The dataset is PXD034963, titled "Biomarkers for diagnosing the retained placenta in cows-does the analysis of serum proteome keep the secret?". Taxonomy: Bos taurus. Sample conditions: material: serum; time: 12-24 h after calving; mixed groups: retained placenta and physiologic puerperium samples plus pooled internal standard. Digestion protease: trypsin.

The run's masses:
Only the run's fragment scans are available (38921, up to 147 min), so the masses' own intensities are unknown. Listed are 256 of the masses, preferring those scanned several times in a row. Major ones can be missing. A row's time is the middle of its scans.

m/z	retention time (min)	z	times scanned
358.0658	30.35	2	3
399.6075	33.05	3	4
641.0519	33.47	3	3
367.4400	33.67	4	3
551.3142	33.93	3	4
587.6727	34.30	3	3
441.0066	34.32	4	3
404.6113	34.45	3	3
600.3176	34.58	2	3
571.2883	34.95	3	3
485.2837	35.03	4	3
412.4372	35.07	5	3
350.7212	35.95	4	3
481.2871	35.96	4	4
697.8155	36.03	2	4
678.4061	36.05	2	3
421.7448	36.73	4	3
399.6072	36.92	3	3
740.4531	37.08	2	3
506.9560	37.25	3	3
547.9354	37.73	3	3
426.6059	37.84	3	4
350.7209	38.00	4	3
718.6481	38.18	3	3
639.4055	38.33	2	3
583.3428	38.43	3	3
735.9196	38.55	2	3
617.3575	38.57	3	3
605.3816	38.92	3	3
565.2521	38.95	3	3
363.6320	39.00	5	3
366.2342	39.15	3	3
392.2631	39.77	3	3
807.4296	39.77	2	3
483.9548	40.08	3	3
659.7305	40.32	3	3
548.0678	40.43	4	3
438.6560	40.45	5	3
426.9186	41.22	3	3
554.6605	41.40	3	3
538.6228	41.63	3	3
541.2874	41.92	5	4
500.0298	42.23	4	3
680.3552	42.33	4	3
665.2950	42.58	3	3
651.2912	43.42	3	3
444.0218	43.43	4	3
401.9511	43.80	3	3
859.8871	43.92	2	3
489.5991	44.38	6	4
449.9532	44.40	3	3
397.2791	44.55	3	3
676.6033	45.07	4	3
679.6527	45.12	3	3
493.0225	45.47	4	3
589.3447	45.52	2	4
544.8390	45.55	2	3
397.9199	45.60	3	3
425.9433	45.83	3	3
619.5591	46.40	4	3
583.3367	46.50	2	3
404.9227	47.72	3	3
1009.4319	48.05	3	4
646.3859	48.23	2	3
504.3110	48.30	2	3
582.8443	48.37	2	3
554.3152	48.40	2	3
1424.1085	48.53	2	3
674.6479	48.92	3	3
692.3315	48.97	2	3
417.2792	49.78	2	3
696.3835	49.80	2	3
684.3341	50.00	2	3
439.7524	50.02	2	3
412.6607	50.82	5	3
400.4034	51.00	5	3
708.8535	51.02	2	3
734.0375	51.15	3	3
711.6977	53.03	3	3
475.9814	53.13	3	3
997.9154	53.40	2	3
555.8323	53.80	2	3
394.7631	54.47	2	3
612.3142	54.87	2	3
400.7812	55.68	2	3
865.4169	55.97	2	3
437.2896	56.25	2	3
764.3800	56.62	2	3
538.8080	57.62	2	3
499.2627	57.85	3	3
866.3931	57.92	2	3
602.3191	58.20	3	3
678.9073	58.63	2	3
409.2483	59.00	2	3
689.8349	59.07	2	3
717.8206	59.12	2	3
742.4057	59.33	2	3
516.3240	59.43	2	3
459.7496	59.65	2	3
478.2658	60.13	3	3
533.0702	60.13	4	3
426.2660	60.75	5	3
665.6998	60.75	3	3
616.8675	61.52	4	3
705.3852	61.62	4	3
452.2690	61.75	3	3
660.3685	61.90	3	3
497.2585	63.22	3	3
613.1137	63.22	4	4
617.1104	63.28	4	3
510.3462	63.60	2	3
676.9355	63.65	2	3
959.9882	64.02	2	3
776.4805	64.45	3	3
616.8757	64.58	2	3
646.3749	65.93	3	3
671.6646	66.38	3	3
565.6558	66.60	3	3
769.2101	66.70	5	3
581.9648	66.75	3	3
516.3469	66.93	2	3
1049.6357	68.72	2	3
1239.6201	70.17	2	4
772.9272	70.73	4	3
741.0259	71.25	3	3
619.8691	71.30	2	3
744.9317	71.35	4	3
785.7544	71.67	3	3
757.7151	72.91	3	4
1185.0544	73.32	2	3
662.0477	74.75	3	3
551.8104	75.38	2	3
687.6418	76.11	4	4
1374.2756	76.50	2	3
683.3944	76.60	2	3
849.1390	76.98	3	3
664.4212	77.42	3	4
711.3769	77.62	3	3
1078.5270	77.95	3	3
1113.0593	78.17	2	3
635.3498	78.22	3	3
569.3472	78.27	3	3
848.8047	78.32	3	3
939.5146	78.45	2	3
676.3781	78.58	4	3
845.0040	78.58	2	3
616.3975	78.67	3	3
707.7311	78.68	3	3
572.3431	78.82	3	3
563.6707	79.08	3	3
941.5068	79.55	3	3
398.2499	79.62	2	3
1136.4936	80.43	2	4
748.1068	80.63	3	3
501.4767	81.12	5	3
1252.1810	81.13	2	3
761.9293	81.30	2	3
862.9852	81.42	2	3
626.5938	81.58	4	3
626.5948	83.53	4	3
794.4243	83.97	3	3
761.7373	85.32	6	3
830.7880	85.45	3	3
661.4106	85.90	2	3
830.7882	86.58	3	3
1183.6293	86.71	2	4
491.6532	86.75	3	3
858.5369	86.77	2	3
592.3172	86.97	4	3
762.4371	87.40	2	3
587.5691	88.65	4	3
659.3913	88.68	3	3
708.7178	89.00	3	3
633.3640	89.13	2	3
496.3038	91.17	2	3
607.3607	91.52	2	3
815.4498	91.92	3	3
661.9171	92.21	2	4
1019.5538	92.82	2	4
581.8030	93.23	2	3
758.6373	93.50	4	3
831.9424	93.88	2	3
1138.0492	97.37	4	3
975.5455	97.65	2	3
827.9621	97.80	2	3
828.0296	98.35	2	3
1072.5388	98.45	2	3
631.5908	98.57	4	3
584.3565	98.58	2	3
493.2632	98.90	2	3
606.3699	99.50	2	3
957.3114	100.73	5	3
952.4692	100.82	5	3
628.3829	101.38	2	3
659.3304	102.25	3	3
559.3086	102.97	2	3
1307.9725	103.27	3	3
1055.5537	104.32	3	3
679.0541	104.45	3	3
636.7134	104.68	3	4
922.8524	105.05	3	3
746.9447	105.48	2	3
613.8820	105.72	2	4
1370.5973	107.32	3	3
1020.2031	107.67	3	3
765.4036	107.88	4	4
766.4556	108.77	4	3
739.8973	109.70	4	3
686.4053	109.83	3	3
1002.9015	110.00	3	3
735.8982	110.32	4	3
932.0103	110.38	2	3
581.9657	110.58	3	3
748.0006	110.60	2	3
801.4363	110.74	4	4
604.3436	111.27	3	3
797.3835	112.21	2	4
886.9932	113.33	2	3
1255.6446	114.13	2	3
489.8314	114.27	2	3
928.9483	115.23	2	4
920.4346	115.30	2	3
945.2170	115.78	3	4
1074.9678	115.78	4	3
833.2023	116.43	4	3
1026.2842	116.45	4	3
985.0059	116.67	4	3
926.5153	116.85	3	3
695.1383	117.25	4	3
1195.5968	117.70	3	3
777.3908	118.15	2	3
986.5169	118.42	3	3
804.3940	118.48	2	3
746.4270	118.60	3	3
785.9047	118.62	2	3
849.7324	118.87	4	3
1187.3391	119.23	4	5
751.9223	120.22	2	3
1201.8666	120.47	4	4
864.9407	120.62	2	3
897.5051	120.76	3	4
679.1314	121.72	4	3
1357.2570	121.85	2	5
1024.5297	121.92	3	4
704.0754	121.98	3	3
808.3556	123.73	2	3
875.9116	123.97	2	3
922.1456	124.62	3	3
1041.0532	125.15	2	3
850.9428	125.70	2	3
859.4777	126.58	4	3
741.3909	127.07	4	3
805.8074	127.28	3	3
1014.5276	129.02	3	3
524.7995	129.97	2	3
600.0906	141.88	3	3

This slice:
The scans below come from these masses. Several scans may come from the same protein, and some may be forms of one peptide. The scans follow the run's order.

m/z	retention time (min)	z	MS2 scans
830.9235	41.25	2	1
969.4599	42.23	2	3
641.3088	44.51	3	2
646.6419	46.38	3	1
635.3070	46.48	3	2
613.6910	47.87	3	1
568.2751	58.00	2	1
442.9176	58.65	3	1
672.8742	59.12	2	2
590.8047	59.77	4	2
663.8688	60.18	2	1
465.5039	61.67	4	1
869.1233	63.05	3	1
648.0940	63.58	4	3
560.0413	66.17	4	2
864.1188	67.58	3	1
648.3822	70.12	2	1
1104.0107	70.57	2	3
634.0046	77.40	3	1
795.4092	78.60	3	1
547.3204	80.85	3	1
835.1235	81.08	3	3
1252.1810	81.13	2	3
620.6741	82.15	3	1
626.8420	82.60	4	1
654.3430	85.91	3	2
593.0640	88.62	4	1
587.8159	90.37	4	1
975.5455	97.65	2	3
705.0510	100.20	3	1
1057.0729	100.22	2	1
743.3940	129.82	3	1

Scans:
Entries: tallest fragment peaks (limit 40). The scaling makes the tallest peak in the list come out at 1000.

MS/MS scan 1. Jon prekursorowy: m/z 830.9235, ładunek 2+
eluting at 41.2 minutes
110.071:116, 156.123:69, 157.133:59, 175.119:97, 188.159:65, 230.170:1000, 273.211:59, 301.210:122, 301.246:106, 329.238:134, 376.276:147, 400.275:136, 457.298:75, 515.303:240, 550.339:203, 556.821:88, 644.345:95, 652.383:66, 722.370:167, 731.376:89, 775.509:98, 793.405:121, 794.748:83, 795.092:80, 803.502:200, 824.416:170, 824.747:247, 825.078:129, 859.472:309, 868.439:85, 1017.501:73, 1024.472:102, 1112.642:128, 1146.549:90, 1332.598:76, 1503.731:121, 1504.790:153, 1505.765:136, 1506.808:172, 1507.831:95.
Labelled peaks: y1 (376.276); y4 (722.370); y5 (793.405); y7 (1017.501); y8 (1146.549); y10 (1332.598); b1 (329.238); b2 (400.275); b3 (515.303); b4 (644.345); b5 (731.376); b6 (868.439); a1 (301.246); Imm-H (110.071); tag ion (230.170)
Leading candidate: (+229.16)-VADESHAGC(+57.02)EK(+229.16), probability 0.99
Protein: Albumin (ALB, P02769)

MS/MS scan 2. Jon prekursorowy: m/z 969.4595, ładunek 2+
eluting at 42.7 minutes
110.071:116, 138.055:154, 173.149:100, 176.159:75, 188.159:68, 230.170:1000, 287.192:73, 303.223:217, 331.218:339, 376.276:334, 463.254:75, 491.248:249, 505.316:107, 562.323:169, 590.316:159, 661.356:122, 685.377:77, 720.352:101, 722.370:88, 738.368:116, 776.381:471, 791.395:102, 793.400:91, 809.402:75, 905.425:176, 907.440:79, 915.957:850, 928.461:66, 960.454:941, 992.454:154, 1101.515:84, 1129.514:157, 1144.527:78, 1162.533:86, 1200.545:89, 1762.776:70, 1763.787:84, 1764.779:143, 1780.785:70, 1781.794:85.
Labelled peaks: none
Leading candidate: unknown

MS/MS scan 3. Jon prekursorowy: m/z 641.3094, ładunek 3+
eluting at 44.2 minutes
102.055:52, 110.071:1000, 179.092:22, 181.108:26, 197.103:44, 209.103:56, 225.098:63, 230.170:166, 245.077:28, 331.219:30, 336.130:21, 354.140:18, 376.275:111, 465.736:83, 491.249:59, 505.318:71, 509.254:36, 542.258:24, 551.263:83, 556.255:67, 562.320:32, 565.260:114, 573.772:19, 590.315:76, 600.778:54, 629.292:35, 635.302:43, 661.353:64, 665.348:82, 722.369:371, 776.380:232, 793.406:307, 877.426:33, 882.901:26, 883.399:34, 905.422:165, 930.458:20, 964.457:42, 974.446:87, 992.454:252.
Against scan 1, the neutral mass is about 261.07 Da heavier. Shared peaks include that scan's y1, y4 and y5. Shifted by that mass: that scan's b1 to 590.315 (b3 here), b2 to 661.353 (b4 here), b3 to 776.380 (b5 here), b4 to 905.422 (b6 here), b5 to 992.454 (b7 here).
Labelled peaks: y1 (376.275); y2 (505.318); y3 (665.348); y4 (722.369); y5 (793.406); y6 (930.458); y6++ (465.736); y7++ (509.254); y8++ (573.772); b1 (331.219); b2 (491.249); b3 (590.315); b4 (661.353); b5 (776.380); b6 (905.422); b7 (992.454); b8++ (565.260); b9++ (600.778); b10++ (629.292); b7-H2O (974.446); b8-H2O++ (556.255); a3 (562.320); a6 (877.426); a7 (964.457); parent-H2O+++ (635.302); int(HA-CO) (181.108); int(SH-CO) (197.103); int(HA) (209.103); int(SH) (225.098); int(DE) (245.077); int(ESH-H2O) (336.130); int(ESH) (354.140); Imm-E (102.055); Imm-H (110.071); tag ion (230.170)
Leading candidate: (+229.16)-TC(+57.02)VADESHAGC(+57.02)EK(+229.16), probability 0.99
Protein: Albumin (ALB, P02769)

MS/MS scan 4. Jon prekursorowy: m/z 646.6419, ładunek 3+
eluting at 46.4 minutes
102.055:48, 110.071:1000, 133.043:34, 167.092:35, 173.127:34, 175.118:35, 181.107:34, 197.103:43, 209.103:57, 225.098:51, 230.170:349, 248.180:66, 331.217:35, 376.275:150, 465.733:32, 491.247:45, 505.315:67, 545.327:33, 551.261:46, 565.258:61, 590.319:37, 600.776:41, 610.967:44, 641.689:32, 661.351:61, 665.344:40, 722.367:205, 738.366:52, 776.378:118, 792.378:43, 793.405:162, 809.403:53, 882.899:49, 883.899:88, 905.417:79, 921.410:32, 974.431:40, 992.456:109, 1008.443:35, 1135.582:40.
Labelled peaks: none
Leading candidate: no peptide assigned

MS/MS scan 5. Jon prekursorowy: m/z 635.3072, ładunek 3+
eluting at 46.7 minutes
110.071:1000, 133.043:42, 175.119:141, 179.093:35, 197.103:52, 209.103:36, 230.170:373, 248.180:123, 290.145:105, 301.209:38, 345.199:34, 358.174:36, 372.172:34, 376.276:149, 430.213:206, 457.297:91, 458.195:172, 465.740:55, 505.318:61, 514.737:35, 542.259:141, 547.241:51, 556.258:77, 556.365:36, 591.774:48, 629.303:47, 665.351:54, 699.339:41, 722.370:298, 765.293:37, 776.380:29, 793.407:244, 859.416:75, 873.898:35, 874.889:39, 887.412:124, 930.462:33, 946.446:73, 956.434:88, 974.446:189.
Against scan 3, the neutral mass is about 18.01 Da lighter. The peaks in common include that scan's b5, y1, y2, y3, y4, y5, y6 and y6++. Shifted by that mass, divided by the ion's charge: scan 3's b6 to 887.412, b7 to 974.446, b8++ to 556.258, b9++ to 591.774.
Labelled peaks: y1 (376.276); y2 (505.318); y3 (665.351); y4 (722.370); y5 (793.407); y6 (930.462); y6++ (465.740); b5 (776.380); b6 (887.412); b7 (974.446); b8++ (556.258); b9++ (591.774); b7-H2O (956.434); a6 (859.416); a7 (946.446); parent-H2O+++ (629.303); int(HA) (209.103); Imm-H (110.071); Imm-C(cam) (133.043); tag ion (230.170)
Leading candidate: (+229.16)-TC(+57.02)VADE(-18.01)SHAGC(+57.02)EK(+229.16), probability 0.50; alternatively (+229.16)-TC(+57.02)VAD(-18.01)ESHAGC(+57.02)EK(+229.16), probability 0.20; alternatively (+229.16)-T(-18.01)C(+57.02)VADESHAGC(+57.02)EK(+229.16), probability 0.15
The fragments leave the site open.
Protein: Albumin (ALB, P02769)

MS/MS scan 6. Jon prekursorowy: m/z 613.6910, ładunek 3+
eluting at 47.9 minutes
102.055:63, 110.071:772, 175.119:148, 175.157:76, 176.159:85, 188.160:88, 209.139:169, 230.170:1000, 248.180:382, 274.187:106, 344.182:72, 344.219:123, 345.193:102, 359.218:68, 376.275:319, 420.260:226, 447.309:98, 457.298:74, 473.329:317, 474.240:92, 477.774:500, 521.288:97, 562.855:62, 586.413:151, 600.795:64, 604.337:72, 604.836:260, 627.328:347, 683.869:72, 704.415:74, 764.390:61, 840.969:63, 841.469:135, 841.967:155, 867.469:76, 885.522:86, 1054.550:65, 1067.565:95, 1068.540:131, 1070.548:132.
Labelled peaks: y1 (376.275); y2 (473.329); y3 (586.413); y6 (885.522); b3++ (420.260); b4++ (477.774); b5++ (521.288); b7++ (627.328); b8++ (683.869); Imm-H (110.071); tag ion (230.170)
Leading candidate: (+229.16)-HK(+229.16)DDSPDLPK(+229.16), probability 0.99
Protein: Albumin (ALB, P02769)

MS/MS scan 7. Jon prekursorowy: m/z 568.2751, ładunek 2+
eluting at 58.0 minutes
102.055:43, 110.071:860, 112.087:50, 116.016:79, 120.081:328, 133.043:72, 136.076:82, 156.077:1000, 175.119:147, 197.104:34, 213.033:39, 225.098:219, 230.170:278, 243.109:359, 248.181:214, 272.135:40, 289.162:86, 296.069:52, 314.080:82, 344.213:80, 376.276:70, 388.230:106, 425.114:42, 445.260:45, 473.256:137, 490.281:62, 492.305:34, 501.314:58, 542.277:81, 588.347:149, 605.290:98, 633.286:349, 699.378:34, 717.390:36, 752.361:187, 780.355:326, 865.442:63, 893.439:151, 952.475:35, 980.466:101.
Labelled peaks: y1 (156.077); y2 (243.109); b1 (344.213); b2 (473.256); b3 (633.286); b4 (780.355); b5 (893.439); b6 (980.466); y2-H2O (225.098); a2 (445.260); a3 (605.290); a4 (752.361); a5 (865.442); a6 (952.475); Imm-E (102.055); Imm-H (110.071); Imm-F (120.081); Imm-C(cam) (133.043); tag ion (230.170)
Leading candidate: (+229.16)-NEC(+57.02)FLSH, probability 0.99
Protein: Albumin (ALB, P02769)

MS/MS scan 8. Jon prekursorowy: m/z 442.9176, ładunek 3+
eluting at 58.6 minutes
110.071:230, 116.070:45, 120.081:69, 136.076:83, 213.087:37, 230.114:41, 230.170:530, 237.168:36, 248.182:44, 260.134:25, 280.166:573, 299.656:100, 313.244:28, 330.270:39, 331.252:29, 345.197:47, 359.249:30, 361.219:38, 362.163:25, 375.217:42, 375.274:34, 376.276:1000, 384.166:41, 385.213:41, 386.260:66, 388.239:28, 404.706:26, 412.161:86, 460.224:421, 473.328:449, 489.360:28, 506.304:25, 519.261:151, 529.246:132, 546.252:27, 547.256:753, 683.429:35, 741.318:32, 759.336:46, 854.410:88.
Labelled peaks: y1 (376.276); y2 (473.328); y2++ (237.168); y4 (683.429); b1 (345.197); b2 (460.224); b3 (547.256); b5 (741.318); b6 (854.410); y1-NH3 (359.249); b3-H2O (529.246); a3 (519.261); tag ion (230.170)
Leading candidate: (+229.16)-DDSPD(-18.01)LPK(+229.16), probability 0.75
Protein: Albumin (ALB, P02769), if the peptide is right

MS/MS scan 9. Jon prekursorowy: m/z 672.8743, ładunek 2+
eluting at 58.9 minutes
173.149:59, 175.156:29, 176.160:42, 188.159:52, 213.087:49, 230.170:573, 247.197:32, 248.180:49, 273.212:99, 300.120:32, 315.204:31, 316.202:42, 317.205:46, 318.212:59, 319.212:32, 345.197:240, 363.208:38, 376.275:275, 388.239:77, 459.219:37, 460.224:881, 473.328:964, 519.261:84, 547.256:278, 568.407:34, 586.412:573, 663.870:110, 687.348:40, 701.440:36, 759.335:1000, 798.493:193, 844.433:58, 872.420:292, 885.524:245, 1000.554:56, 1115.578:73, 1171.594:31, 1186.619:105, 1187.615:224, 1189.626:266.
Against scan 6, the neutral mass is about 494.32 Da lighter. Recurring here: scan 6's y1, y2, y3 and y6.
Labelled peaks: y1 (376.275); y2 (473.328); y3 (586.412); y4 (701.440); y5 (798.493); y6 (885.524); y7 (1000.554); b1 (345.197); b2 (460.224); b3 (547.256); b5 (759.335); b6 (872.420); a1 (317.205); a3 (519.261); parent-H2O++ (663.870); int(PD) (213.087); int(DSP) (300.120); tag ion (230.170)
Leading candidate: (+229.16)-DDSPDLPK(+229.16), probability 0.99
Protein: Albumin (ALB, P02769)

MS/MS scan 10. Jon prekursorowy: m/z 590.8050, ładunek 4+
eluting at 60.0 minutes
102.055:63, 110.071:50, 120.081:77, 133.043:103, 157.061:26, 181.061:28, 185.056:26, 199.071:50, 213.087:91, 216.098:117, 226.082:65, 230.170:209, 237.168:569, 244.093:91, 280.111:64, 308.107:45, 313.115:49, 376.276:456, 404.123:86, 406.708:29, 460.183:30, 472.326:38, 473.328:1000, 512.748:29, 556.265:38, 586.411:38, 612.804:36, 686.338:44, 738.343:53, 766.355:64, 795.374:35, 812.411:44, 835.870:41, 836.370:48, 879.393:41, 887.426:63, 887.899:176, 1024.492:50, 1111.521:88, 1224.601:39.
Against scan 6, this peptide measures about 521.14 Da heavier. Shared peaks include scan 6's y1, y2 and y3. Moved by the same mass, divided by the ion's charge: scan 6's b4++ to 738.343 (b10++ here), b7++ to 887.899 (b13++ here).
Labelled peaks: y1 (376.276); y2 (473.328); y2++ (237.168); y3 (586.411); b2 (244.093); b3 (404.123); b10++ (738.343); b13++ (887.899); b2-H2O (226.082); b13-NH3++ (879.393); a2 (216.098); int(PD) (213.087); int(C(+57.02)F-CO) (280.111); int(C(+57.02)F) (308.107); Imm-E (102.055); Imm-H (110.071); Imm-F (120.081); Imm-C(cam) (133.043); tag ion (230.170)
Leading candidate: NEC(+57.02)FLSHK(+229.16)DDSPDLPK(+229.16), probability 0.90
Protein: Albumin (ALB, P02769)

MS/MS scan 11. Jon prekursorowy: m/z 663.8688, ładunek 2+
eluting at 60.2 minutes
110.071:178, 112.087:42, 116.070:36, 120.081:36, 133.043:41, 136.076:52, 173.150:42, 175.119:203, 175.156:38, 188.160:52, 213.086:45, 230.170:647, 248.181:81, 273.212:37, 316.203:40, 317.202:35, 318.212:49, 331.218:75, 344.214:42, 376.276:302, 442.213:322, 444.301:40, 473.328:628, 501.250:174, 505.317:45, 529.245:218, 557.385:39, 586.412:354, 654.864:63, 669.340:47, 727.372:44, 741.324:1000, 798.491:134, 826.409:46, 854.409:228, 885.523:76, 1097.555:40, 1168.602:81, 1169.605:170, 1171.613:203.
Labelled peaks: y1 (376.276); y2 (473.328); y3 (586.412); y5 (798.491); y6 (885.523); b2 (442.213); b3 (529.245); b5 (741.324); b6 (854.409); a3 (501.250); a6 (826.409); parent-H2O++ (654.864); int(PD) (213.086); tag ion (230.170)
Leading candidate: (+229.16)-D(-18.01)DSPDLPK(+229.16), probability 0.45; alternatively (+229.16)-DD(-18.01)SPDLPK(+229.16), probability 0.45
The fragments leave the site open.
Protein: Albumin (ALB, P02769)

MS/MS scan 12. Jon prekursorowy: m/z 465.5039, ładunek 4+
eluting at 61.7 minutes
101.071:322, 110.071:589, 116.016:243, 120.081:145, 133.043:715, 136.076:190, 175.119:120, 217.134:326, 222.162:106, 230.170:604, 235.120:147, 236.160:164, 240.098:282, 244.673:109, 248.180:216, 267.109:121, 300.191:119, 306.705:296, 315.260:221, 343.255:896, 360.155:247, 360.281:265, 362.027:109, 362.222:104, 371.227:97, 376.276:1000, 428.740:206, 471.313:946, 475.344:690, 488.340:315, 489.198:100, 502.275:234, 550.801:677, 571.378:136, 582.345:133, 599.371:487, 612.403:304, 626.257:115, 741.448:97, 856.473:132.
Labelled peaks: y1 (376.276); y2 (475.344); y3 (612.403); y3++ (306.705); y4 (741.448); y4++ (371.227); y5 (856.473); y5++ (428.740); y6++ (502.275); y7++ (550.801); b1 (343.255); b2 (471.313); b3 (599.371); y4-H2O++ (362.222); b3-NH3 (582.345); a1 (315.260); a3 (571.378); int(EH) (267.109); int(PFD) (360.155); int(PFDE) (489.198); int(PFDEH) (626.257); Imm-Q (101.071); Imm-H (110.071); Imm-F (120.081); Imm-C(cam) (133.043); tag ion (230.170)
Leading candidate: (+229.16)-LQQC(+57.02)PFDEHVK(+229.16), probability 0.99
Protein: Albumin (ALB, P02769)

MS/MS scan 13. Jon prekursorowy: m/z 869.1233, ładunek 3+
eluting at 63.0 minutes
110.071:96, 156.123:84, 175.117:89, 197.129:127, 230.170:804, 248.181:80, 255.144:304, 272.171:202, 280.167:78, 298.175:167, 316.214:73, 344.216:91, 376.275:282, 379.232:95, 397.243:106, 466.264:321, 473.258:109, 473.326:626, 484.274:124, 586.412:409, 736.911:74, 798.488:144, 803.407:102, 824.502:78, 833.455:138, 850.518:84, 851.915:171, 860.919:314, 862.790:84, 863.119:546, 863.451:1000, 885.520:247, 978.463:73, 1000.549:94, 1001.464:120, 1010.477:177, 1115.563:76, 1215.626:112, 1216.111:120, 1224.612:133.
Compared with scan 10, the neutral mass is about 245.16 Da heavier. Shared peaks include scan 10's y1, y2 and y3. Shifted by that mass, divided by the ion's charge: scan 10's b10++ to 860.919, b13++ to 1010.477.
Labelled peaks: y1 (376.275); y2 (473.326); y3 (586.412); y5 (798.488); y6 (885.520); y7 (1000.549); y8 (1115.563); y9++ (736.911); b1 (344.216); b2 (473.258); b9++ (803.407); b10++ (860.919); b13++ (1010.477); b10-H2O++ (851.915); b13-H2O++ (1001.464); a1 (316.214); parent-H2O+++ (863.119); parent-NH3+++ (863.451); Imm-H (110.071); tag ion (230.170)
Leading candidate: (+229.16)-NEC(+57.02)FLSH(+15.99)K(+229.16)DDSPDLPK(+229.16), probability 0.60
Protein: Albumin (ALB, P02769), if the peptide is right

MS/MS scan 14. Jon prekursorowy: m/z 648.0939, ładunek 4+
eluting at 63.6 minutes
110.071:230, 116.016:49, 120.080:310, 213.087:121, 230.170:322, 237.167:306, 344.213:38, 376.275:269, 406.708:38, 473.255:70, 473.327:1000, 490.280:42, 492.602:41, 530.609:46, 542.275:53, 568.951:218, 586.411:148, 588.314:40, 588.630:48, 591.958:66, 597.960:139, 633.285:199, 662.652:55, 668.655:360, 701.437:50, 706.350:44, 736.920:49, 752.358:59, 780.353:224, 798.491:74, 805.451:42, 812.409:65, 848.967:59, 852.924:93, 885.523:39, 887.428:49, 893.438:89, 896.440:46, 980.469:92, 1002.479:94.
Against scan 10, the neutral mass is about 229.16 Da heavier. The peaks in common include that scan's y1, y2, y2++ and y3. Moved by the same mass, divided by the ion's charge: scan 10's b2 to 473.255, b3 to 633.285, b10++ to 852.924, b13++ to 1002.479.
Labelled peaks: y1 (376.275); y2 (473.327); y2++ (237.167); y3 (586.411); y4 (701.437); y5 (798.491); y6 (885.523); y9++ (736.920); y10++ (805.451); y11++ (848.967); b1 (344.213); b2 (473.255); b3 (633.285); b4 (780.353); b5 (893.438); b6 (980.469); b9+++ (530.609); b10++ (852.924); b10+++ (568.951); b11++ (896.440); b11+++ (597.960); b13++ (1002.479); b13+++ (668.655); b14+++ (706.350); b11-H2O++ (887.428); a4 (752.358); int(PD) (213.087); int(K(+229.16)DD) (588.314); Imm-H (110.071); Imm-F (120.080); tag ion (230.170)
Leading candidate: (+229.16)-NEC(+57.02)FLSHK(+229.16)DDSPDLPK(+229.16), probability 0.99
Protein: Albumin (ALB, P02769)

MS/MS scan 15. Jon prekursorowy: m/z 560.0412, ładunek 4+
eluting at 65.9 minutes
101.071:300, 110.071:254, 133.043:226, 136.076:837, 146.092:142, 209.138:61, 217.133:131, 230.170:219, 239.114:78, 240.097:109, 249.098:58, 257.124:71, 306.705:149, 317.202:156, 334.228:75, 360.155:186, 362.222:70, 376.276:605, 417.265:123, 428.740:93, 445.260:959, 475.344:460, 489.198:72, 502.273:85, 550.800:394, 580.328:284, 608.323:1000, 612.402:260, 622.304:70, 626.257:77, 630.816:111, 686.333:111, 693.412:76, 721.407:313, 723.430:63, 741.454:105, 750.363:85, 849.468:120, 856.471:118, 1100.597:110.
Compared with scan 12, this peptide measures about 378.15 Da heavier. The peaks in common include that scan's y1, y2, y3, y3++, y5, y5++, y6++ and y7++. Shifted by that mass: that scan's b1 to 721.407 (b4 here), b2 to 849.468 (b5 here).
Labelled peaks: y1 (376.276); y2 (475.344); y3 (612.402); y3++ (306.705); y5 (856.471); y5++ (428.740); y6++ (502.273); y7 (1100.597); y7++ (550.800); y8++ (630.816); b1 (317.202); b2 (445.260); b3 (608.323); b4 (721.407); b5 (849.468); y4-H2O (723.430); y4-H2O++ (362.222); y8-NH3++ (622.304); y9-NH3++ (686.333); y10-NH3++ (750.363); a2 (417.265); a3 (580.328); a4 (693.412); int(QQ) (257.124); int(PFD) (360.155); int(PFDE) (489.198); int(PFDEH) (626.257); Imm-Q (101.071); Imm-H (110.071); Imm-C(cam) (133.043); Imm-Y (136.076); tag ion (230.170)
Leading candidate: (+229.16)-SQYLQQC(+57.02)PFDEHVK(+229.16), probability 0.99
Protein: Albumin (ALB, P02769)

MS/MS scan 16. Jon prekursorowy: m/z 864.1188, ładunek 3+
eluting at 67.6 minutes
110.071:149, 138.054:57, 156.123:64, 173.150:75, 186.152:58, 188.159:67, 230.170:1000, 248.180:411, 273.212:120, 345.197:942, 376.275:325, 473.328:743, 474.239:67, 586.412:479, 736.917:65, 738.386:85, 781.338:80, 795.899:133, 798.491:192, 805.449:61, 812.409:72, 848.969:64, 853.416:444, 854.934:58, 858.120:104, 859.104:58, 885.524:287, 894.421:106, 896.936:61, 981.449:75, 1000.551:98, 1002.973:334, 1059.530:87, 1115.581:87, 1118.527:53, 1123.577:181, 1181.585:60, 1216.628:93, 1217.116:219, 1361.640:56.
Against scan 14, the neutral mass is about 0.99 Da heavier. The peaks in common include scan 14's y1, y2, y3, y5, y6, y9++, y10++ and y11++. Moved by the same mass: scan 14's b1 to 345.197, b2 to 474.239, b4 to 781.338, b5 to 894.421, b6 to 981.449.
Labelled peaks: y1 (376.275); y2 (473.328); y3 (586.412); y5 (798.491); y6 (885.524); y7 (1000.551); y8 (1115.581); y9++ (736.917); y10++ (805.449); y11++ (848.969); y15++ (1123.577); b1 (345.197); b2 (474.239); b4 (781.338); b5 (894.421); b6 (981.449); b8++ (738.386); b9++ (795.899); b10++ (853.416); b11++ (896.936); b13++ (1002.973); parent-H2O+++ (858.120); Imm-H (110.071); tag ion (230.170)
Leading candidate: (+229.16)-N(+0.98)EC(+57.02)FLSHK(+229.16)DDSPDLPK(+229.16), probability 0.99
Protein: Albumin (ALB, P02769)

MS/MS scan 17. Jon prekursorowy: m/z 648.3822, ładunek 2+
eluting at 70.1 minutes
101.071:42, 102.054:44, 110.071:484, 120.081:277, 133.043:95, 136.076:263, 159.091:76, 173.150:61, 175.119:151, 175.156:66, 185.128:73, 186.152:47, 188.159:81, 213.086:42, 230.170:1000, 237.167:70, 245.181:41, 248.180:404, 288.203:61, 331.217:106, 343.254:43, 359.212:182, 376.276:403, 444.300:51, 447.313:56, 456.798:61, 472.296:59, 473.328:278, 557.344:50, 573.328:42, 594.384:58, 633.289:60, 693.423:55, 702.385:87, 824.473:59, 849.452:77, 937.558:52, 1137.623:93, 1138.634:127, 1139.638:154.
Labelled peaks: y1 (376.276); y2 (447.313); y3 (594.384); y5 (824.473); y6 (937.558); b1 (359.212); b2 (472.296); b4 (702.385); b5 (849.452); a1 (331.217); a2 (444.300); Imm-E (102.054); Imm-F (120.081); tag ion (230.170)
Leading candidate: (+229.16)-ELTEFAK(+229.16), probability 0.99
Protein: Albumin (ALB, P02769)

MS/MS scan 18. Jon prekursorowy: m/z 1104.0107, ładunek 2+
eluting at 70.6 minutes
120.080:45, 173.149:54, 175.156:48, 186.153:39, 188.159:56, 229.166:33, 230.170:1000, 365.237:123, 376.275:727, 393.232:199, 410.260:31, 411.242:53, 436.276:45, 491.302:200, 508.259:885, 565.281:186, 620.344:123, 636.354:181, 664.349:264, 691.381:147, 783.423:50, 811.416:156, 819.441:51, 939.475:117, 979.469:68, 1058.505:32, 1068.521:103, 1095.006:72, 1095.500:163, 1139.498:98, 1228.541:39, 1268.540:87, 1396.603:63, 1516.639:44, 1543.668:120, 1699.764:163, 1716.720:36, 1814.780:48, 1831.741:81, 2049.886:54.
Labelled peaks: y1 (376.275); y2 (491.302); y3 (620.344); y4 (691.381); y5 (819.441); y6 (979.469); y7 (1139.498); y8 (1268.540); y9 (1396.603); y10 (1543.668); y12 (1699.764); y13 (1814.780); b1 (393.232); b2 (508.259); b3 (565.281); b4 (664.349); b5 (811.416); b6 (939.475); b7 (1068.521); b8 (1228.541); b10 (1516.639); b12 (1716.720); b13 (1831.741); a1 (365.237); a4 (636.354); a5 (783.423); parent-H2O++ (1095.006); parent-NH3++ (1095.500); Imm-F (120.080); tag ion (230.170)
Leading candidate: (+229.16)-YN(+0.98)GVFQEC(+57.02)C(+57.02)QAEDK(+229.16), probability 0.99
Protein: Albumin (ALB, P02769)

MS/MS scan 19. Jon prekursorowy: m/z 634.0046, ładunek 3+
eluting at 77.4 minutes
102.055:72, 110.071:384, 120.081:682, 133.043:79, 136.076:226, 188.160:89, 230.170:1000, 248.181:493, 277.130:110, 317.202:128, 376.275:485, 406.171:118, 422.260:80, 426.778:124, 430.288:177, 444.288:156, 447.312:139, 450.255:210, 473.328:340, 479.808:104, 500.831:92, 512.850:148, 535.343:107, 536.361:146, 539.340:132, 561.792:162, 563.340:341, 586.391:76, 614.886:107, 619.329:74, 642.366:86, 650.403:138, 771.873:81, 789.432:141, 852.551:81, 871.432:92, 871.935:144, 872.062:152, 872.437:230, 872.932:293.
Labelled peaks: y1 (376.275); b1 (317.202); b2 (430.288); b8++ (561.792); a3 (539.340); Imm-E (102.055); Imm-H (110.071); Imm-F (120.081); Imm-C(cam) (133.043); tag ion (230.170)
Leading candidate: (+229.16)-SLHTLFGDELC(+57.02)K(+229.16) + a sodium ion in place of a proton (+21.982 Da) (site open), probability 0.25
Protein: Albumin (ALB, P02769), if the peptide is right

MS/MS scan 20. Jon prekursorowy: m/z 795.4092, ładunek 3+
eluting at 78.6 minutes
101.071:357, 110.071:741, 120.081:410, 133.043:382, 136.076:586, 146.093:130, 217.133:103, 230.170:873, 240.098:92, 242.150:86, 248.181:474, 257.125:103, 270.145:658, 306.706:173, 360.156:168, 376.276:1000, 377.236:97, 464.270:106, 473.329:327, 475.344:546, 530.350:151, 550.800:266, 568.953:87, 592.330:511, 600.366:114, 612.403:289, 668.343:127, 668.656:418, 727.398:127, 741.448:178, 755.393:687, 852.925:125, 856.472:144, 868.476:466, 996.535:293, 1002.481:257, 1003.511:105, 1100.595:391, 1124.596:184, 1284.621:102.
Compared with scan 15, this peptide measures about 147.07 Da heavier. Recurring here: that scan's y1, y2, y3, y3++, y5, y7 and y7++. Shifted by that mass: scan 15's b1 to 464.270 (b2 here), b2 to 592.330 (b3 here), b3 to 755.393 (b4 here), b4 to 868.476 (b5 here), b5 to 996.535 (b6 here).
Labelled peaks: y1 (376.276); y2 (475.344); y3 (612.403); y3++ (306.706); y4 (741.448); y5 (856.472); y7 (1100.595); y7++ (550.800); b1 (377.236); b2 (464.270); b3 (592.330); b4 (755.393); b5 (868.476); b6 (996.535); b7 (1124.596); b8 (1284.621); a4 (727.398); int(LQ) (242.150); int(QQ) (257.125); int(PFD) (360.156); Imm-Q (101.071); Imm-H (110.071); Imm-F (120.081); Imm-C(cam) (133.043); Imm-Y (136.076); tag ion (230.170)
Leading candidate: (+229.16)-FSQYLQQC(+57.02)PFDEHVK(+229.16), probability 0.99
Protein: Albumin (ALB, P02769)

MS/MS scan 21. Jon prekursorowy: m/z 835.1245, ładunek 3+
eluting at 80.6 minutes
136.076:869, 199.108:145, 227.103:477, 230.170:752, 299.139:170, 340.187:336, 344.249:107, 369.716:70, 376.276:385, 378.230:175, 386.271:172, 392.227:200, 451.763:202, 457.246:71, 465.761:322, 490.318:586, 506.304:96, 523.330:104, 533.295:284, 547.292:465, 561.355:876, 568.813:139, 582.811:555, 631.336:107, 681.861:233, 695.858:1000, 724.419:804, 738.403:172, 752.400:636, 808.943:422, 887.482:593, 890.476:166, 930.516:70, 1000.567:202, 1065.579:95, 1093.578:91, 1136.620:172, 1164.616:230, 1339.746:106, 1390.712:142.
Labelled peaks: y1 (376.276); y2 (490.318); y3 (561.355); y4 (724.419); y5 (887.482); y6 (1000.567); y9 (1339.746); b1 (386.271); b2 (523.330); b4++ (392.227); b5 (930.516); b5++ (465.761); b6 (1093.578); b6++ (547.292); b7 (1164.616); b7++ (582.811); b8++ (631.336); b9 (1390.712); b9++ (695.858); b10++ (752.400); b11++ (808.943); b12++ (890.476); b2-NH3 (506.304); b5-NH3++ (457.246); a6 (1065.579); a7 (1136.620); int(PE-CO) (199.108); int(PE) (227.103); int(PEL) (340.187); Imm-Y (136.076); tag ion (230.170)
Leading candidate: (+229.16)-RHPYFYAPELLYYANK(+229.16), probability 0.99
Protein: Albumin (ALB, P02769)

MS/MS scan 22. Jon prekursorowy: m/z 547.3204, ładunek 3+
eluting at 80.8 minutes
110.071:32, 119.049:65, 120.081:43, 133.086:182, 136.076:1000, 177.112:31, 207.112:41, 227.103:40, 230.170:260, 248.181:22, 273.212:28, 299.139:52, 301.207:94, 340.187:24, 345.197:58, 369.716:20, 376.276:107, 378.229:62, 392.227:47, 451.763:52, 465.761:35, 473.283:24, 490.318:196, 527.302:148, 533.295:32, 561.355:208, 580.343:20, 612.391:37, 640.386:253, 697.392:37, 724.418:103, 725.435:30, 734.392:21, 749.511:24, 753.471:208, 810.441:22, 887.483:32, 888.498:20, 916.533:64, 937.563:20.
Compared with scan 21, the neutral mass is about 863.41 Da lighter. Recurring here: that scan's y1, y2, y3, y4 and y5. Moved by the same mass: that scan's b7 to 301.207 (b1 here), b9 to 527.302 (b3 here).
Labelled peaks: y1 (376.276); y2 (490.318); y3 (561.355); y4 (724.418); y5 (887.483); b1 (301.207); b3 (527.302); b4 (640.386); b5 (753.471); b6 (916.533); a1 (273.212); a4 (612.391); int(PE) (227.103); int(PEL) (340.187); Imm-Y (136.076); tag ion (230.170)
Leading candidate: (+229.16)-APELLYYANK(+229.16), probability 0.99
Protein: Albumin (ALB, P02769)

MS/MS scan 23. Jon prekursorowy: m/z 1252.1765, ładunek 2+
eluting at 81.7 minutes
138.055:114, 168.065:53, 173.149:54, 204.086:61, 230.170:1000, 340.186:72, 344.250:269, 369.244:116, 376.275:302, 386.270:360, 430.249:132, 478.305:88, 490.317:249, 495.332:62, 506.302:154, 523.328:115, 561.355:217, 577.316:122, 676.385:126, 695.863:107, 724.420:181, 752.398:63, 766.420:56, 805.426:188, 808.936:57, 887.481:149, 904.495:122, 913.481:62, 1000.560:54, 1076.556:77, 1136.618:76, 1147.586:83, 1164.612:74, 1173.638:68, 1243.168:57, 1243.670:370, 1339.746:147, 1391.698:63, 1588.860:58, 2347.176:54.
Same neutral mass as scan 21, in a different charge state. Shared peaks include that scan's b11++, y1, y2, y3, y4, y5, y6 and y9.
Labelled peaks: y1 (376.275); y2 (490.317); y3 (561.355); y4 (724.420); y5 (887.481); y6 (1000.560); y9 (1339.746); b1 (386.270); b2 (523.328); b7 (1164.612); b9++ (695.863); b10++ (752.398); b11++ (808.936); b2-NH3 (506.302); b4-NH3 (766.420); b5-NH3 (913.481); b6-NH3 (1076.556); b7-NH3 (1147.586); a2 (495.332); a7 (1136.618); parent-H2O++ (1243.168); parent-NH3++ (1243.670); int(PEL) (340.186); tag ion (230.170)
Leading candidate: (+229.16)-RHPYFYAPELLYYANK(+229.16), probability 0.99
Protein: Albumin (ALB, P02769)

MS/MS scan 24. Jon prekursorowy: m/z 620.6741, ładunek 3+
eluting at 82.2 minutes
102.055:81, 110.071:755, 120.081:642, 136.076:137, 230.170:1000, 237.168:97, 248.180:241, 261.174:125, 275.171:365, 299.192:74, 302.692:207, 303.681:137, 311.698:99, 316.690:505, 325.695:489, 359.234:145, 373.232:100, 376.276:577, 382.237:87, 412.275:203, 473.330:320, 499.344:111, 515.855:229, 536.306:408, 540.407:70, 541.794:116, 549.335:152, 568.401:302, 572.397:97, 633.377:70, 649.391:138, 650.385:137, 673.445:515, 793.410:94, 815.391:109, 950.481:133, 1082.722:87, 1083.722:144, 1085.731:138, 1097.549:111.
Labelled peaks: y1 (376.276); y2 (536.306); y3 (649.391); y6 (950.481); y7 (1097.549); b1 (299.192); b2 (412.275); b3 (549.335); b3++ (275.171); b4 (650.385); b4++ (325.695); b5++ (382.237); b8++ (541.794); b4-H2O++ (316.690); b5-H2O++ (373.232); Imm-E (102.055); Imm-H (110.071); Imm-F (120.081); tag ion (230.170)
Leading candidate: (+229.16)-S(-18.01)LHTLFGDELC(+57.02)K(+229.16), probability 0.90
Protein: Albumin (ALB, P02769)

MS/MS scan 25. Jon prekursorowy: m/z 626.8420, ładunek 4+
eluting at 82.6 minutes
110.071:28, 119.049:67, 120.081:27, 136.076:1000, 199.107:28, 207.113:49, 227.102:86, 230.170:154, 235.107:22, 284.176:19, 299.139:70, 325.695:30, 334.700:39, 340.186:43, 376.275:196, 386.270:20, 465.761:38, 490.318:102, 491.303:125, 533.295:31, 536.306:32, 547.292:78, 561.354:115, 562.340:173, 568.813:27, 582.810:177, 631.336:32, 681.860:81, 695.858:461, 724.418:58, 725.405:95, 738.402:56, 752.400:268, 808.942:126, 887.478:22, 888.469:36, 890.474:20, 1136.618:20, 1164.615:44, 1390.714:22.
Labelled peaks: y1 (376.275); y2 (490.318); y3 (561.354); y4 (724.418); y5 (887.478); b1 (386.270); b5++ (465.761); b6++ (547.292); b7 (1164.615); b7++ (582.810); b8++ (631.336); b9 (1390.714); b9++ (695.858); b10++ (752.400); b11++ (808.942); b12++ (890.474); a7 (1136.618); int(PE-CO) (199.107); int(YA-CO) (207.113); int(PE) (227.102); int(YA) (235.107); int(PEL) (340.186); Imm-H (110.071); Imm-F (120.081); Imm-Y (136.076); tag ion (230.170)
Leading candidate: (+229.16)-RHPYFYAPELLYYANK(+229.16) with an M+1 precursor, probability 0.50; alternatively (+229.16)-RHPYFYAPELLYYAN(+0.98)K(+229.16), probability 0.40
A deamidated peptide is hard to tell from a heavier isotope of the unmodified one.
Protein: Albumin (ALB, P02769)

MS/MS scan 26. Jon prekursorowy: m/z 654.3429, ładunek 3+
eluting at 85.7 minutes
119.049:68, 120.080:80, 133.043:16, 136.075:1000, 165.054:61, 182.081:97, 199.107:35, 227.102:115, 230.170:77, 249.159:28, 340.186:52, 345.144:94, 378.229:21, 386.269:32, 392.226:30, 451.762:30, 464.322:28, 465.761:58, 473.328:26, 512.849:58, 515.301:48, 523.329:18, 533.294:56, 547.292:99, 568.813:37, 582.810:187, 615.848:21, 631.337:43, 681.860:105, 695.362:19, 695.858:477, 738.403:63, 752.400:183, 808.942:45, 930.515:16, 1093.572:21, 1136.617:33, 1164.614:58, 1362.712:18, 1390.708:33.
Relative to scan 23, this peptide measures about 542.33 Da lighter. Shared peaks include scan 23's b1, b2, b7, b9++, b10++ and b11++. Moved by the same mass: that scan's y5 to 345.144 (y2 here).
Labelled peaks: y1 (182.081); y2 (345.144); b1 (386.269); b2 (523.329); b4++ (392.226); b5 (930.515); b5++ (465.761); b6 (1093.572); b6++ (547.292); b7 (1164.614); b7++ (582.810); b8++ (631.337); b9 (1390.708); b9++ (695.858); b10++ (752.400); b11++ (808.942); a7 (1136.617); a9 (1362.712); int(PE-CO) (199.107); int(PE) (227.102); int(PEL) (340.186); Imm-F (120.080); Imm-Y (136.075); tag ion (230.170)
Leading candidate: (+229.16)-RHPYFYAPELLYY, probability 0.99
Protein: Albumin (ALB, P02769)

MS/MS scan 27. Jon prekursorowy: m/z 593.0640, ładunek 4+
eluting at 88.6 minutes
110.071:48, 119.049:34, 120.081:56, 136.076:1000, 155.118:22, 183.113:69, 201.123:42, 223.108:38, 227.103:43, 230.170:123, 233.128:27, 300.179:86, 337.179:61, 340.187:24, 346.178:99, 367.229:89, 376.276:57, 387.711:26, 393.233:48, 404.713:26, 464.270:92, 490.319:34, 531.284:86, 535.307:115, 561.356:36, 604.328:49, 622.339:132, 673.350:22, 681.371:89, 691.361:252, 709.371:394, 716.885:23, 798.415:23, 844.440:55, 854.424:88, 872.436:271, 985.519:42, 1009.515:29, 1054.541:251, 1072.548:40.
Against scan 23, the neutral mass is about 134.11 Da lighter. The peaks in common include scan 23's y1, y2 and y3.
Labelled peaks: y1 (376.276); y2 (490.319); y3 (561.356); y9++ (681.371); y10++ (716.885); y11++ (798.415); b1 (367.229); b4++ (387.711); Imm-H (110.071); Imm-F (120.081); Imm-Y (136.076); tag ion (230.170)
Leading candidate: (+229.16)-HPYFYAPELLYYANK(+229.16) with a sodium ion in place of a proton (+21.982 Da); the site is not settled, probability 0.75
Protein: Albumin (ALB, P02769), if the peptide is right

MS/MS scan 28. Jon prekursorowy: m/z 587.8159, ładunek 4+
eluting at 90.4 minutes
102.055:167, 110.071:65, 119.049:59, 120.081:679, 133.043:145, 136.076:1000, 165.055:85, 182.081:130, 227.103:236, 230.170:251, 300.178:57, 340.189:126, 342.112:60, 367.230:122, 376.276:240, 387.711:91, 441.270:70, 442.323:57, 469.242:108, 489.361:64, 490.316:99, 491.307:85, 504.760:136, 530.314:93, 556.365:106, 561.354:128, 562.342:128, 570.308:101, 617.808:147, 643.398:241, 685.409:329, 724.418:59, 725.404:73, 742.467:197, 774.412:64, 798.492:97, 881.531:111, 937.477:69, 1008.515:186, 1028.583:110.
Labelled peaks: y1 (376.276); y2 (491.307); y3 (562.342); y4 (725.404); b1 (367.230); b4 (774.412); b4++ (387.711); b5 (937.477); b5++ (469.242); b6 (1008.515); b6++ (504.760); b8++ (617.808); int(PE) (227.103); int(PEL) (340.189); Imm-E (102.055); Imm-H (110.071); Imm-F (120.081); Imm-Y (136.076); tag ion (230.170)
Leading candidate: (+229.16)-HPYFYAPELLYYAN(+0.98)K(+229.16), probability 0.65; alternatively (+229.16)-HPYFYAPELLYYANK(+229.16) with an M+1 precursor, probability 0.20
A deamidated peptide is hard to tell from a heavier isotope of the unmodified one.
Protein: Albumin (ALB, P02769)

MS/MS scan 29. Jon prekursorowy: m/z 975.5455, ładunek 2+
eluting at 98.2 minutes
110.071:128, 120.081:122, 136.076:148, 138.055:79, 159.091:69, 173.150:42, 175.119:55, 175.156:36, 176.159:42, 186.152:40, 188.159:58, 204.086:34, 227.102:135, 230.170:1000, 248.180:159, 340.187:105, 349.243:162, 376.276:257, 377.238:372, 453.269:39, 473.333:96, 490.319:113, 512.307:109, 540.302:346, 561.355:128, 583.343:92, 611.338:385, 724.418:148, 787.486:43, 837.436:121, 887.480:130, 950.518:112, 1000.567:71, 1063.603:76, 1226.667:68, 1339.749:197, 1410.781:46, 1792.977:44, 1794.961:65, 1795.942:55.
Compared with scan 22, this peptide measures about 310.14 Da heavier. Recurring here: scan 22's y1, y2, y3, y4 and y5. Shifted by that mass: scan 22's b1 to 611.338 (b3 here), b3 to 837.436 (b5 here), b4 to 950.518 (b6 here), b5 to 1063.603 (b7 here), b6 to 1226.667 (b8 here).
Labelled peaks: y1 (376.276); y2 (490.319); y3 (561.355); y4 (724.418); y5 (887.480); y6 (1000.567); y9 (1339.749); y10 (1410.781); b1 (377.238); b2 (540.302); b3 (611.338); b5 (837.436); b6 (950.518); b7 (1063.603); b8 (1226.667); a1 (349.243); a2 (512.307); a3 (583.343); int(PE) (227.102); int(PEL) (340.187); int(PELL) (453.269); Imm-F (120.081); Imm-Y (136.076); tag ion (230.170)
Leading candidate: (+229.16)-FYAPELLYYANK(+229.16), probability 0.99
Protein: Albumin (ALB, P02769)

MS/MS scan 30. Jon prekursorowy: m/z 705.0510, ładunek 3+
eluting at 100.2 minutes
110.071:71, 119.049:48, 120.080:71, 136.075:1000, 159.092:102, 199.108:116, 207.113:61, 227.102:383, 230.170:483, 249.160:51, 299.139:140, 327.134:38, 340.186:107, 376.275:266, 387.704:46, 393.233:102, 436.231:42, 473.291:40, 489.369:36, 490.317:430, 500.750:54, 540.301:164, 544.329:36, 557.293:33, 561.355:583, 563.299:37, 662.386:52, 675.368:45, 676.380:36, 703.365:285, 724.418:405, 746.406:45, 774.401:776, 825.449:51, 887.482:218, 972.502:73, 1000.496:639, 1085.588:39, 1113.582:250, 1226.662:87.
Against scan 29, the neutral mass is about 163.05 Da heavier. The peaks in common include that scan's y1, y2, y3, y4 and y5. Moved by the same mass: that scan's b1 to 540.301 (b2 here), b2 to 703.365 (b3 here), b3 to 774.401 (b4 here), b5 to 1000.496 (b6 here), b6 to 1113.582 (b7 here).
Labelled peaks: y1 (376.275); y2 (490.317); y3 (561.355); y4 (724.418); y5 (887.482); b1 (393.233); b2 (540.301); b3 (703.365); b4 (774.401); b6 (1000.496); b7 (1113.582); b8 (1226.662); y2-NH3 (473.291); y3-NH3 (544.329); a3 (675.368); a4 (746.406); a6 (972.502); a7 (1085.588); int(PE-CO) (199.108); int(PE) (227.102); int(YY-CO) (299.139); int(YY) (327.134); int(PEL) (340.186); Imm-F (120.080); Imm-Y (136.075); tag ion (230.170)
Leading candidate: (+229.16)-YFYAPELLYYANK(+229.16), probability 0.99
Protein: Albumin (ALB, P02769)

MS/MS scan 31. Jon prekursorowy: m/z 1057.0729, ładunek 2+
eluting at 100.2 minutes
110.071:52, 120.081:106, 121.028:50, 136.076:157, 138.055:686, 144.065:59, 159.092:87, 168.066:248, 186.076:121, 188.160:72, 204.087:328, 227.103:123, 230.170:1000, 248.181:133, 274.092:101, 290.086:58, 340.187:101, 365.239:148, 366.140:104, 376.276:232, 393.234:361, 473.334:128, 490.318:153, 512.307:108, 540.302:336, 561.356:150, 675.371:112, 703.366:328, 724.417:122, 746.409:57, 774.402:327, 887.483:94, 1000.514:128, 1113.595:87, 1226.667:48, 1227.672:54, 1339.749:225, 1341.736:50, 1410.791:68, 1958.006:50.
Same neutral mass as scan 30, at another charge and at about the same time. The peaks in common include that scan's b3, b4, b8, y1, y2, y3, y4 and y5.
Labelled peaks: y1 (376.276); y2 (490.318); y3 (561.356); y4 (724.417); y5 (887.483); y9 (1339.749); y10 (1410.791); b1 (393.234); b2 (540.302); b3 (703.366); b4 (774.402); b8 (1226.667); a1 (365.239); a2 (512.307); a3 (675.371); a4 (746.409); int(PE) (227.103); int(PEL) (340.187); Imm-F (120.081); Imm-Y (136.076); tag ion (230.170); b8 iso1 (1227.672)
Leading candidate: (+229.16)-YFYAPELLYYANK(+229.16), probability 0.99
Protein: Albumin (ALB, P02769)

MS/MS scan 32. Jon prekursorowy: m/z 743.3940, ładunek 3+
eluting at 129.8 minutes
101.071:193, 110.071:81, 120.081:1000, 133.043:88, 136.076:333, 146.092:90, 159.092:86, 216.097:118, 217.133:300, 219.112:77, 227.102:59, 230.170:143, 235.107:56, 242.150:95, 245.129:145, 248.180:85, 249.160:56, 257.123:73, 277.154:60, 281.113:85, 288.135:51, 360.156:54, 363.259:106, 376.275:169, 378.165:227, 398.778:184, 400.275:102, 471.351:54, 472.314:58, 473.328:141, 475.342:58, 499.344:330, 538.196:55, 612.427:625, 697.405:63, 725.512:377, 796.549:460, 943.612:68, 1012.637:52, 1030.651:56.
Labelled peaks: y2 (281.113); y3 (378.165); y4 (538.196); b2 (400.275); b3 (499.344); b4 (612.427); b5 (725.512); b6 (796.549); b7 (943.612); b8 (1030.651); y3-H2O (360.156); b8-H2O (1012.637); a3 (471.351); int(SQ) (216.097); int(PF-CO) (217.133); int(AF) (219.112); int(FS) (235.107); int(LQ) (242.150); int(PF) (245.129); int(YL-CO) (249.160); int(QQ) (257.123); int(YL) (277.154); Imm-Q (101.071); Imm-F (120.081); Imm-C(cam) (133.043); Imm-Y (136.076); tag ion (230.170)
Leading candidate: (+229.16)-GLVLIAFSQYLQQC(+57.02)PFD, probability 0.99
Protein: Albumin (ALB, P02769)

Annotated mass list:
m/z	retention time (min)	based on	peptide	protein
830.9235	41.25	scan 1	(+229.16)-VADESHAGC(+57.02)EK(+229.16)	ALB
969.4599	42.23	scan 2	unknown	-
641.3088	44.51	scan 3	(+229.16)-TC(+57.02)VADESHAGC(+57.02)EK(+229.16)	ALB
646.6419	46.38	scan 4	unknown	-
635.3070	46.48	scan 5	(+229.16)-TC(+57.02)VADE(-18.01)SHAGC(+57.02)EK(+229.16) (site uncertain)	ALB
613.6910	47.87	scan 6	(+229.16)-HK(+229.16)DDSPDLPK(+229.16)	ALB
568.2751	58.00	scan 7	(+229.16)-NEC(+57.02)FLSH	ALB
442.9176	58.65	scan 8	(+229.16)-DDSPD(-18.01)LPK(+229.16) (uncertain)	ALB, if the peptide is right
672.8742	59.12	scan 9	(+229.16)-DDSPDLPK(+229.16)	ALB
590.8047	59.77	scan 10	NEC(+57.02)FLSHK(+229.16)DDSPDLPK(+229.16)	ALB
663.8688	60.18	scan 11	(+229.16)-D(-18.01)DSPDLPK(+229.16) (site uncertain)	ALB
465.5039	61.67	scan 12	(+229.16)-LQQC(+57.02)PFDEHVK(+229.16)	ALB
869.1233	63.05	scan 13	(+229.16)-NEC(+57.02)FLSH(+15.99)K(+229.16)DDSPDLPK(+229.16) (uncertain)	ALB, if the peptide is right
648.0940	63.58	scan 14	(+229.16)-NEC(+57.02)FLSHK(+229.16)DDSPDLPK(+229.16)	ALB
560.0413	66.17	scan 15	(+229.16)-SQYLQQC(+57.02)PFDEHVK(+229.16)	ALB
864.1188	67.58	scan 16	(+229.16)-N(+0.98)EC(+57.02)FLSHK(+229.16)DDSPDLPK(+229.16)	ALB
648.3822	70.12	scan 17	(+229.16)-ELTEFAK(+229.16)	ALB
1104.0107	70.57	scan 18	(+229.16)-YN(+0.98)GVFQEC(+57.02)C(+57.02)QAEDK(+229.16)	ALB
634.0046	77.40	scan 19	(+229.16)-SLHTLFGDELC(+57.02)K(+229.16) with a sodium ion in place of a proton (+21.982 Da) (unlocalised) (only a guess)	ALB, if the peptide is right
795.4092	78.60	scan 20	(+229.16)-FSQYLQQC(+57.02)PFDEHVK(+229.16)	ALB
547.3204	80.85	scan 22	(+229.16)-APELLYYANK(+229.16)	ALB
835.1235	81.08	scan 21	(+229.16)-RHPYFYAPELLYYANK(+229.16)	ALB
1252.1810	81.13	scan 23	(+229.16)-RHPYFYAPELLYYANK(+229.16)	ALB
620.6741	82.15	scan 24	(+229.16)-S(-18.01)LHTLFGDELC(+57.02)K(+229.16)	ALB
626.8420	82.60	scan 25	(+229.16)-RHPYFYAPELLYYANK(+229.16) with an M+1 precursor (uncertain)	ALB
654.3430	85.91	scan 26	(+229.16)-RHPYFYAPELLYY	ALB
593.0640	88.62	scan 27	(+229.16)-HPYFYAPELLYYANK(+229.16), carrying a sodium ion in place of a proton (+21.982 Da) at an undetermined site (uncertain)	ALB, if the peptide is right
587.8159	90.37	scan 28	(+229.16)-HPYFYAPELLYYAN(+0.98)K(+229.16) (uncertain)	ALB
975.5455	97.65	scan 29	(+229.16)-FYAPELLYYANK(+229.16)	ALB
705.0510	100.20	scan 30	(+229.16)-YFYAPELLYYANK(+229.16)	ALB
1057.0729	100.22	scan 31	(+229.16)-YFYAPELLYYANK(+229.16)	ALB
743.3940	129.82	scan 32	(+229.16)-GLVLIAFSQYLQQC(+57.02)PFD	ALB

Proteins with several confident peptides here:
- Scans 1, 3, 5, 6, 7, 9, 10, 11, 12, 14, 15, 16, 17, 18, 20, 21, 22, 23, 24, 25, 26, 28, 29, 30, 31 and 32: 19 peptides of Albumin (ALB, P02769). These scans cover residues 45-65, 69-100, 123-138 and 168-197 of its 607 residues. Scans 8, 13, 19 and 27 may belong here too.